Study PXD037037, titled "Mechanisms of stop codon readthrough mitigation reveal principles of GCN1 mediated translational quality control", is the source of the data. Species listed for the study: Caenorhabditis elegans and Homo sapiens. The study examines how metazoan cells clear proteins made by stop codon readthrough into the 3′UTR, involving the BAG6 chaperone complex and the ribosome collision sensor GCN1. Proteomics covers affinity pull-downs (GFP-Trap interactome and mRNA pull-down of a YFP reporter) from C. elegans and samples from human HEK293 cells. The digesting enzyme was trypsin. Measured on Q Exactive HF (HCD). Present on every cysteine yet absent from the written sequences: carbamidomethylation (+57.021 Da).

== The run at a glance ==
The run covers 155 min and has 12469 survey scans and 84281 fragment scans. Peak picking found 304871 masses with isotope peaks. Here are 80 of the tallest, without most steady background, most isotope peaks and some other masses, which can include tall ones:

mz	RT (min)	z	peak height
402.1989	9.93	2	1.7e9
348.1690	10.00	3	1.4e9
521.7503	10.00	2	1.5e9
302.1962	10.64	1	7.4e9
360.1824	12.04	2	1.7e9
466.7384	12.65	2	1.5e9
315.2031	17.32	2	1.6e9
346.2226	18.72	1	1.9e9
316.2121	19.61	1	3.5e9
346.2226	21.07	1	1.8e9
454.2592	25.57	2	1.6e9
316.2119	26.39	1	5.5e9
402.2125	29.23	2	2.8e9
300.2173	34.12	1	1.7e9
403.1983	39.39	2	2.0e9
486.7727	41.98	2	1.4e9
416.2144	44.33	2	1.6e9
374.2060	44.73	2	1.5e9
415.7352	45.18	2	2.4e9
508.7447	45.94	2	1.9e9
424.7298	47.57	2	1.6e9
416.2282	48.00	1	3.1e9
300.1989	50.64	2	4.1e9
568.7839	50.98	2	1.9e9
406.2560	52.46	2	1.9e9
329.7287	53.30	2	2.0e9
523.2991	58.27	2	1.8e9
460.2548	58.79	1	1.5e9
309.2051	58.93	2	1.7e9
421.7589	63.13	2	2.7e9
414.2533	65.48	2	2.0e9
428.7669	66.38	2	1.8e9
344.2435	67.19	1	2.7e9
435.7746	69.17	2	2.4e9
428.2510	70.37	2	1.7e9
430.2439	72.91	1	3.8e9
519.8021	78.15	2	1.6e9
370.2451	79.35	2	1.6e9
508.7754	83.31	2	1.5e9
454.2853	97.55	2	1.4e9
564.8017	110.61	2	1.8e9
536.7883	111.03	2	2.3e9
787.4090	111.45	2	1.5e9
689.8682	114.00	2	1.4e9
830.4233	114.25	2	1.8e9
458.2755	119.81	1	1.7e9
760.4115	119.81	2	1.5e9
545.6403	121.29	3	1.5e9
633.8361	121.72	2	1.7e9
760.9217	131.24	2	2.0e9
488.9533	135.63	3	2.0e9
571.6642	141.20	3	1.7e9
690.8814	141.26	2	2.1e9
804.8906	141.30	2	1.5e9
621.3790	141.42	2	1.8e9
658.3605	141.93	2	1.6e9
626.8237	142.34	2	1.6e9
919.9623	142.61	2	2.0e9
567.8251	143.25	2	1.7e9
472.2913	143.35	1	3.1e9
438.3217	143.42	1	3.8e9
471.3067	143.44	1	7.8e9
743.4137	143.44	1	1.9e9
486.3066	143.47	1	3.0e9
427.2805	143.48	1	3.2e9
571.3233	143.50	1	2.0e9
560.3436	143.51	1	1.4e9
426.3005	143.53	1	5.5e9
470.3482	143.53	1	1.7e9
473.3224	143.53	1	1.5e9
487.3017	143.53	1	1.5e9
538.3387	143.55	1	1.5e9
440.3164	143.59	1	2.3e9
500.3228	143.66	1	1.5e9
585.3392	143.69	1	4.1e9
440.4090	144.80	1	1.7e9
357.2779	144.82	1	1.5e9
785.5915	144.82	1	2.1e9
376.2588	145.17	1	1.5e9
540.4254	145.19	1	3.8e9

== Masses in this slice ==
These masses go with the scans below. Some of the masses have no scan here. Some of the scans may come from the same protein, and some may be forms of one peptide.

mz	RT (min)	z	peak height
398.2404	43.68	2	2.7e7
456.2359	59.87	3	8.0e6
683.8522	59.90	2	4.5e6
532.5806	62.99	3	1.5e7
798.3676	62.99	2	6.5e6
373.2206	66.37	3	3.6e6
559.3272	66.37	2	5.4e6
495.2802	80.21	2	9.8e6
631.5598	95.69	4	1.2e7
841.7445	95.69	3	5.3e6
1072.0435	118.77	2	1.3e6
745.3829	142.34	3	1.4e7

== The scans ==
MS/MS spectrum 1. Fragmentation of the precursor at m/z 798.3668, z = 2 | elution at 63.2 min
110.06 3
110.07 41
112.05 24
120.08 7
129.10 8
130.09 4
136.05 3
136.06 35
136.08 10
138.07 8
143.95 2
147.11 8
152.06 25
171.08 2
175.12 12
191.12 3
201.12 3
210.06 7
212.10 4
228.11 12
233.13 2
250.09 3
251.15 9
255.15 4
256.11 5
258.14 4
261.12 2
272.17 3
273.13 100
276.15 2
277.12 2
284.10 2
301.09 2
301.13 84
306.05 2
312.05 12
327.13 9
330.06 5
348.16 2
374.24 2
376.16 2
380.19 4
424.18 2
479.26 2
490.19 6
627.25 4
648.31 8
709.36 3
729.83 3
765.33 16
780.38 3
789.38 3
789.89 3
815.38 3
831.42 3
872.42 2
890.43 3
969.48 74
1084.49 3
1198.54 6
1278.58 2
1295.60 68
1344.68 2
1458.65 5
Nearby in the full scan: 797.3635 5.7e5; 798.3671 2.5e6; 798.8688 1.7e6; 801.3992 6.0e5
Fragment assignments: 175.12 y1+; 709.36 y6+; 872.42 y7+; 969.48 y8+; 1084.49 y9+; 1198.54 y10+; 1295.60 y11+; 648.31 y11++; 1458.65 y12+; 729.83 y12++; 301.13 b2+; 627.25 b5+; 1278.58 y11-NH3+; 273.13 a2+; 212.10 int PN; 233.13 int YP-CO; 261.12 int YP; 327.13 int PND; 424.18 int PNDP; 490.19 int YPND; 110.07 H immonium; 136.08 Y immonium
Possible sequences:
* HYPNDPYSAYNVR (prob. 0.99)
Source protein: Large ribosomal subunit protein bL35m (mrpl-35, Q21454)

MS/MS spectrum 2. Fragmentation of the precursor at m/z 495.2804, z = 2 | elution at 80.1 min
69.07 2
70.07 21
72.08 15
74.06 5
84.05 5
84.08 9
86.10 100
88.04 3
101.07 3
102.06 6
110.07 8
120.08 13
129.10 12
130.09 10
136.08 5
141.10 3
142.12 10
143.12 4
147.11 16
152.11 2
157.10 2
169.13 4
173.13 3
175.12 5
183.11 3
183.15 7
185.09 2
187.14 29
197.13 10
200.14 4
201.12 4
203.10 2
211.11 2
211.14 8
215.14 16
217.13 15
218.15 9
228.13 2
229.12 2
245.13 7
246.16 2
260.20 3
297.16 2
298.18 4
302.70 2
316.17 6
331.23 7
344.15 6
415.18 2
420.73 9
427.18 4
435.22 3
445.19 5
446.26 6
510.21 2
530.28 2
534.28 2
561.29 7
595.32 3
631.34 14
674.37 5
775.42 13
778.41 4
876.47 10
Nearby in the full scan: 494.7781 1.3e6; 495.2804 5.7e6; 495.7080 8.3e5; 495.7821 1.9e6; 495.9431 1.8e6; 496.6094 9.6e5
Fragment assignments: 147.11 y1+; 218.15 y2+; 331.23 y3+; 446.26 y4+; 561.29 y5+; 674.37 y6+; 775.42 y7+; 876.47 y8+; 215.14 b2+; 129.10 y1-H2O+; 130.09 y1-NH3+; 200.14 y2-H2O+; 201.12 y2-NH3+; 197.13 b2-H2O+; 298.18 b3-H2O+; 187.14 a2+; 185.09 int TT-H2O; 203.10 int TT; 229.12 int LD; 344.15 int LDD; 415.18 int DDLA; 445.19 int TLDD; 74.06 T immonium; 84.08 K-NH3 immonium; 86.10 L/I immonium; 88.04 D immonium
Possible sequences:
* ITTLDDLAK (prob. 0.99)
Source protein: Hypoxia up-regulated protein 1 (CELE_T24H7.2, Q22758)

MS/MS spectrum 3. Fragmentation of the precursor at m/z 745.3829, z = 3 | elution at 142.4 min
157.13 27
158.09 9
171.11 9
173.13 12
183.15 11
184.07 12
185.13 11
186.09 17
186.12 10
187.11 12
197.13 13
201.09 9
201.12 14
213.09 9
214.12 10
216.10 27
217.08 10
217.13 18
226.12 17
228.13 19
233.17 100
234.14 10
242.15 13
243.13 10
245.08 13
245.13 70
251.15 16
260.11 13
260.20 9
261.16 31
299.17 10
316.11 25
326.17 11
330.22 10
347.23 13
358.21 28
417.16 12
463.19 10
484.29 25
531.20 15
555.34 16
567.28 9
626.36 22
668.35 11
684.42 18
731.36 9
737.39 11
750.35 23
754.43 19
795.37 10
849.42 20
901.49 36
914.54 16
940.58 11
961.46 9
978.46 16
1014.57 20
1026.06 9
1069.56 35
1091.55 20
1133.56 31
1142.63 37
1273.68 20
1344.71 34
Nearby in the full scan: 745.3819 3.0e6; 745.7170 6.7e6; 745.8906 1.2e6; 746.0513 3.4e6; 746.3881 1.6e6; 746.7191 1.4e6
Fragment assignments: 234.14 y2+; 347.23 y3+; 484.29 y4+; 626.36 y6+; 754.43 y7+; 901.49 y8+; 1014.57 y9+; 1142.63 y11+; 1273.68 y12+; 1344.71 y13+; 261.16 b2+; 961.46 b9+; 737.39 y7-NH3+; 233.17 a2+; 242.15 int AVA; 260.11 int AMG; 316.11 int DEA; 417.16 int TDEA
Possible sequences:
* FLNTDEAVAMGALFQAAHLSK (prob. 0.99)
Source protein: Hypoxia up-regulated protein 1 (CELE_T24H7.2, Q22758)

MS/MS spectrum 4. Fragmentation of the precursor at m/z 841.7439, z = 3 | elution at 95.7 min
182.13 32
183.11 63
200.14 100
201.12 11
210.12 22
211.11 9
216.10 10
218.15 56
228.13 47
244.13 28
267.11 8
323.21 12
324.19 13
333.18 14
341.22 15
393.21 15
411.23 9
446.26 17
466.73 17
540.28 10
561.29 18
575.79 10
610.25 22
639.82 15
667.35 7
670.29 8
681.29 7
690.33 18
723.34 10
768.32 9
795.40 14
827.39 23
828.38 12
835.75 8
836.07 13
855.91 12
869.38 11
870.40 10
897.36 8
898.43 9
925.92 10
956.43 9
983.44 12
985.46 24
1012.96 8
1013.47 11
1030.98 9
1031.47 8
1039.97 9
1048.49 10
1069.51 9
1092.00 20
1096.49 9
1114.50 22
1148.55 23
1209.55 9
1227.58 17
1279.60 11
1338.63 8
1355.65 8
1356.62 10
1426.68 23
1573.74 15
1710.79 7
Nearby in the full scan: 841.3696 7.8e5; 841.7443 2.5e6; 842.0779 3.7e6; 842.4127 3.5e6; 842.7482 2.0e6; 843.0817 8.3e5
Fragment assignments: 218.15 y2+; 333.18 y3+; 446.26 y4+; 561.29 y5+; 690.33 y6+; 827.39 y7+; 898.43 y8+; 985.46 y9+; 1114.50 y10+; 1227.58 y11+; 1355.65 y12+; 1426.68 y13+; 1573.74 y14+; 1710.79 y15+; 855.91 y15++; 1012.96 y18++; 1048.49 y19++; 1092.00 y20++; 1148.55 y21++; 228.13 b2+; 341.22 b3+; 201.12 y2-NH3+; 1096.49 y10-H2O+; 1338.63 y12-NH3+; 1039.97 y19-NH3++; 210.12 b2-H2O+; 211.11 b2-NH3+; 323.21 b3-H2O+; 324.19 b3-NH3+; 411.23 b4-NH3+; 667.35 b7-NH3+; 795.40 b8-H2O+; 466.73 b9-H2O++; 575.79 b11-H2O++; 1279.60 b12-NH3+; 639.82 b12-H2O++; 1030.98 b19-NH3++; 200.14 a2+; 835.75 precursor-H2O+++; 836.07 precursor-NH3+++; 267.11 int EH; 1013.47 y18++ M+1
Possible sequences:
* QVLSANAEHFAQIESAHEDIDAK (prob. 0.99)
Source protein: Hypoxia up-regulated protein 1 (CELE_T24H7.2, Q22758)

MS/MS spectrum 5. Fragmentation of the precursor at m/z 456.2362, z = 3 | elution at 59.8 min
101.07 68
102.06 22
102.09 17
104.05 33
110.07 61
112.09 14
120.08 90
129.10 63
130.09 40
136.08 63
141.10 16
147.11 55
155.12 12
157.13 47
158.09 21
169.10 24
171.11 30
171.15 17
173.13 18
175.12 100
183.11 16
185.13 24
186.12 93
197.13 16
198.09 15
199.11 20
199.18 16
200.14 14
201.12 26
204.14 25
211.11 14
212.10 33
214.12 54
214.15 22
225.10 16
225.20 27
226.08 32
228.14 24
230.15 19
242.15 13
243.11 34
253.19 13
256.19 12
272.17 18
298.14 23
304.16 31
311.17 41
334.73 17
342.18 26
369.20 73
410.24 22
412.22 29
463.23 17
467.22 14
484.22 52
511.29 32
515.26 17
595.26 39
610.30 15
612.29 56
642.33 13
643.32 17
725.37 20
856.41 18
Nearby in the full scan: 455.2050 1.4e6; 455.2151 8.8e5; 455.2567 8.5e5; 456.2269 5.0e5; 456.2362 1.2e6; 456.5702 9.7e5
Fragment assignments: 175.12 y1+; 369.20 y3+; 484.22 y4+; 612.29 y5+; 725.37 y6+; 856.41 y7+; 199.11 b2+; 412.22 b4+; 511.29 b5+; 642.33 b6+; 158.09 y1-NH3+; 595.26 y5-NH3+; 298.14 y5-NH3++; 171.11 a2+; 311.17 int PNV; 410.24 int PNVV; 101.07 Q immonium; 104.05 M immonium; 110.07 H immonium; 112.09 R-NH3 immonium
Possible sequences:
* TPNVVMIQDGHR (prob. 0.99)
Source protein: Hypoxia up-regulated protein 1 (CELE_T24H7.2, Q22758)

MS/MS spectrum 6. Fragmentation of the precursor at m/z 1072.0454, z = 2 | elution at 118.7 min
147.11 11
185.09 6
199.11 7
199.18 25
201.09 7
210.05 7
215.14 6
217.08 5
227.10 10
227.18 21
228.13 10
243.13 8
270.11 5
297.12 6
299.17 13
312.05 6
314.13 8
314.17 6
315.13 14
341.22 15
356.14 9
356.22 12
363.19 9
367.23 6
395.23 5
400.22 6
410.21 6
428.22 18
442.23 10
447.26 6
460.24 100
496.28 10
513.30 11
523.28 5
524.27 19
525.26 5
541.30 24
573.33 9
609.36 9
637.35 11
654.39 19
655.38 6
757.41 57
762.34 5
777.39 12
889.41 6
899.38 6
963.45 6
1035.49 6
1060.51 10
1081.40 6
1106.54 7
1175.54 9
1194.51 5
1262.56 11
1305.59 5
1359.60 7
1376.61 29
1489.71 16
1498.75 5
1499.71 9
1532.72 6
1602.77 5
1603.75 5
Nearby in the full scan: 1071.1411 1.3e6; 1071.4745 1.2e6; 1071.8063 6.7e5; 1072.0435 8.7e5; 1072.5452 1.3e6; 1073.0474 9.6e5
Fragment assignments: 147.11 y1+; 363.19 y3+; 460.24 y4+; 573.33 y5+; 757.41 y7+; 1060.51 y10+; 1175.54 y11+; 1262.56 y12+; 1376.61 y13+; 1489.71 y14+; 1602.77 y15+; 227.18 b2+; 356.22 b3+; 541.30 b5+; 654.39 b6+; 442.23 y4-H2O+; 1359.60 y13-NH3+; 523.28 b5-H2O+; 524.27 b5-NH3+; 637.35 b6-NH3+; 199.18 a2+; 513.30 a5+; 185.09 int PS; 199.11 int EP-CO; 201.09 int EA; 215.14 int LE-CO; 217.08 int SE; 227.10 int EP; 228.13 int NL; 243.13 int LE; 297.12 int EAN-H2O; 299.17 int ANL; 314.13 int SEP; 314.17 int LEA; 315.13 int EAN; 341.22 int NLI; 395.23 int PSLP
Possible sequences:
* ILEANLINSDSSEPSLPSEK (prob. 0.99)
Source protein: Kinesin light chain (klc-1, H9G2T2)

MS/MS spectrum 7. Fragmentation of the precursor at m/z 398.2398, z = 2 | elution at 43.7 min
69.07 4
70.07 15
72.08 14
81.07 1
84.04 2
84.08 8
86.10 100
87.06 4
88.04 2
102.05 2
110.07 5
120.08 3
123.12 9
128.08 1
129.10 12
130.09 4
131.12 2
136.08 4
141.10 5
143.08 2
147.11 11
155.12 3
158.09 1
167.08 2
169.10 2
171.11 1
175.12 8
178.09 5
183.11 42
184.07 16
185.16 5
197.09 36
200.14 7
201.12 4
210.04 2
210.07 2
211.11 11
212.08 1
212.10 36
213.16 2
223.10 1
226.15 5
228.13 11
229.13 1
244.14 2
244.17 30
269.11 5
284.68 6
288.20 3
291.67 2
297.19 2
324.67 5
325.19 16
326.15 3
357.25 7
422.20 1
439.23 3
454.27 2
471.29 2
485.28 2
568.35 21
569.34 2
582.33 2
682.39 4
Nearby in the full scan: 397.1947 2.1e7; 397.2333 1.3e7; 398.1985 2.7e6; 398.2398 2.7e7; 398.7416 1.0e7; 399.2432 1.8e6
Fragment assignments: 147.11 y1+; 244.17 y2+; 357.25 y3+; 471.29 y4+; 568.35 y5+; 284.68 y5++; 682.39 y6+; 228.13 b2+; 325.19 b3+; 439.23 b4+; 129.10 y1-H2O+; 130.09 y1-NH3+; 226.15 y2-H2O+; 454.27 y4-NH3+; 211.11 b2-NH3+; 422.20 b4-NH3+; 200.14 a2+; 297.19 a3+; 212.10 int NP; 326.15 int NPN; 70.07 P immonium; 84.08 K-NH3 immonium; 86.10 L/I immonium; 87.06 N immonium
Possible sequences:
* INPNLPK (prob. 0.99)
Source protein: Nose resistant to fluoxetine protein 5 (nrf-5, Q93796)

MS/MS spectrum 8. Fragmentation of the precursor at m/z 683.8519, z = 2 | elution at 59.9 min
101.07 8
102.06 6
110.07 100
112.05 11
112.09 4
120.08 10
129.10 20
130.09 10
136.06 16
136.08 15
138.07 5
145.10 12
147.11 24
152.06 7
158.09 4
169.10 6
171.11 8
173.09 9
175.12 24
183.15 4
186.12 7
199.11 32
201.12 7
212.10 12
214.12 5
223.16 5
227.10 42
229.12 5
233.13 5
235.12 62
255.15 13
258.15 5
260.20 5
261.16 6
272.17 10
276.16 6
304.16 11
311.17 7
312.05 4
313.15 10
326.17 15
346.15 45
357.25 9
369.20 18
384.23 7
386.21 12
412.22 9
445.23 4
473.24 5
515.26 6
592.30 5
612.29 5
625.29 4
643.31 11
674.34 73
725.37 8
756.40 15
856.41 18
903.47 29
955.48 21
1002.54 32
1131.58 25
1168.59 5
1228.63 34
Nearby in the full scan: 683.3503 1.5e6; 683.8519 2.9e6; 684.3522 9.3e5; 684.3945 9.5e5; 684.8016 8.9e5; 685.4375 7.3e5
Same neutral mass as scan 5, at another charge and at about the same time. Recurring here: scan 5's b2+, b4+, y1+, y3+, y5+, y6+ and y7+.
Fragment assignments: 175.12 y1+; 369.20 y3+; 612.29 y5+; 725.37 y6+; 856.41 y7+; 955.48 y8+; 1168.59 y10+; 199.11 b2+; 313.15 b3+; 412.22 b4+; 158.09 y1-NH3+; 171.11 a2+; 384.23 a4+; 311.17 int PNV; 101.07 Q immonium; 110.07 H immonium; 112.09 R-NH3 immonium
Possible sequences:
* TPNVVMIQDGHR (prob. 0.98)
Source protein: Hypoxia up-regulated protein 1 (CELE_T24H7.2, Q22758)
Probable second peptide in the scan: HPEVFLQENPR, 2+, precursor 683.35. Ions: 235.12 b2+; 272.17 y2+; 386.21 y3+; 643.31 y5+; 756.40 y6+; 903.47 y7+; 1002.54 y8+; 1131.58 y9+; 1228.63 y10+

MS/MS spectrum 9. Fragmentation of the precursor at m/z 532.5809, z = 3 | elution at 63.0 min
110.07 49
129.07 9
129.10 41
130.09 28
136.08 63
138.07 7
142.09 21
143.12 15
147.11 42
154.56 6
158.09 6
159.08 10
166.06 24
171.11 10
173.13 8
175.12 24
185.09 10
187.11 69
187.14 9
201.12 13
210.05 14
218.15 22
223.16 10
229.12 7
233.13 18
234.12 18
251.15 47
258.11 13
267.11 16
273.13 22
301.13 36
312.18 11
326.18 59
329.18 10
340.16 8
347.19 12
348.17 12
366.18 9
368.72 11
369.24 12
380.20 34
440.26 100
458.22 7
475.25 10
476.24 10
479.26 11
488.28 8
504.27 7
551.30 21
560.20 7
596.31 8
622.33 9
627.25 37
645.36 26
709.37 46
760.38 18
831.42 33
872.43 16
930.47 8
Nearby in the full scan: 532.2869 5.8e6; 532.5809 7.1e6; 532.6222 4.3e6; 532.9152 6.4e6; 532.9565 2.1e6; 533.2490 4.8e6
Same neutral mass as scan 1, at another charge and at about the same time. The peaks in common include that scan's b2+, b5+, y1+, y6+ and y7+.
Fragment assignments: 175.12 y1+; 551.30 y4+; 622.33 y5+; 709.37 y6+; 872.43 y7+; 301.13 b2+; 627.25 b5+; 158.09 y1-NH3+; 476.24 y8-H2O++; 273.13 a2+; 110.07 H immonium; 136.08 Y immonium
Possible sequences:
* HYPNDPYSAYNVR (prob. 0.99)
Source protein: Large ribosomal subunit protein bL35m (mrpl-35, Q21454)

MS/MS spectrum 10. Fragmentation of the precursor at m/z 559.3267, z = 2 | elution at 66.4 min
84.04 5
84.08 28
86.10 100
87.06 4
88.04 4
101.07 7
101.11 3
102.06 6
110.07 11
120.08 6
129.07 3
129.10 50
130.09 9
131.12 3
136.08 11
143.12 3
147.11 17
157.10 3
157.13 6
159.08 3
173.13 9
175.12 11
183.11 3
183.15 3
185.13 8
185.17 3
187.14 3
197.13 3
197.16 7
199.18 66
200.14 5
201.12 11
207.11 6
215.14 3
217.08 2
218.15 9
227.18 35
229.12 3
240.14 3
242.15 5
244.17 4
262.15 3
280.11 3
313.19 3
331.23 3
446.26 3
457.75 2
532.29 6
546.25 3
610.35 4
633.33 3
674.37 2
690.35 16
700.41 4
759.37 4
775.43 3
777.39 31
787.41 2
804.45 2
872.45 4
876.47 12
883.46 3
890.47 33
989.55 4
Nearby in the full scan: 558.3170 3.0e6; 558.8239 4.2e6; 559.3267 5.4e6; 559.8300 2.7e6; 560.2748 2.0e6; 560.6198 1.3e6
Relative to scan 2, the neutral mass is about 128.09 Da heavier. Recurring here: scan 2's y1+, y2+, y3+, y4+, y6+, y7+ and y8+.
Fragment assignments: 147.11 y1+; 218.15 y2+; 331.23 y3+; 446.26 y4+; 674.37 y6+; 775.43 y7+; 876.47 y8+; 989.55 y9+; 787.41 b7+; 129.10 y1-H2O+; 130.09 y1-NH3+; 200.14 y2-H2O+; 201.12 y2-NH3+; 101.11 a1+; 84.08 K-NH3 immonium; 86.10 L/I immonium; 88.04 D immonium
Possible sequences:
* KITTLDDLAK (prob. 0.99)
Source protein: Hypoxia up-regulated protein 1 (CELE_T24H7.2, Q22758)

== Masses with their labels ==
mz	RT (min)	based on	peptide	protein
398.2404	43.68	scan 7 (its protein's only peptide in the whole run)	INPNLPK	nrf-5 (rests on one peptide)
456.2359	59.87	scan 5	TPNVVMIQDGHR	Hypoxia up-regulated protein 1 (Q22758)
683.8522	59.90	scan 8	TPNVVMIQDGHR	Hypoxia up-regulated protein 1 (Q22758)
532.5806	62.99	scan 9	HYPNDPYSAYNVR	mrpl-35
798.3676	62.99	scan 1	HYPNDPYSAYNVR	mrpl-35
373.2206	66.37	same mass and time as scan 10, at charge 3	KITTLDDLAK	Hypoxia up-regulated protein 1 (Q22758)
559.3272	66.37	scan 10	KITTLDDLAK	Hypoxia up-regulated protein 1 (Q22758)
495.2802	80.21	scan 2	ITTLDDLAK	Hypoxia up-regulated protein 1 (Q22758)
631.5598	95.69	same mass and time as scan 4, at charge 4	QVLSANAEHFAQIESAHEDIDAK	Hypoxia up-regulated protein 1 (Q22758)
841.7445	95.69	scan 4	QVLSANAEHFAQIESAHEDIDAK	Hypoxia up-regulated protein 1 (Q22758)
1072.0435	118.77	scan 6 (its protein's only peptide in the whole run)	ILEANLINSDSSEPSLPSEK	klc-1 (rests on one peptide)
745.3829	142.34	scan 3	FLNTDEAVAMGALFQAAHLSK	Hypoxia up-regulated protein 1 (Q22758)

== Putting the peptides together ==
- Scans 2, 3, 4, 5, 8 and 10: 5 peptides of Hypoxia up-regulated protein 1 (CELE_T24H7.2, Q22758). These scans cover residues 59-70, 307-329, 397-417 and 869-878 of its 925 residues.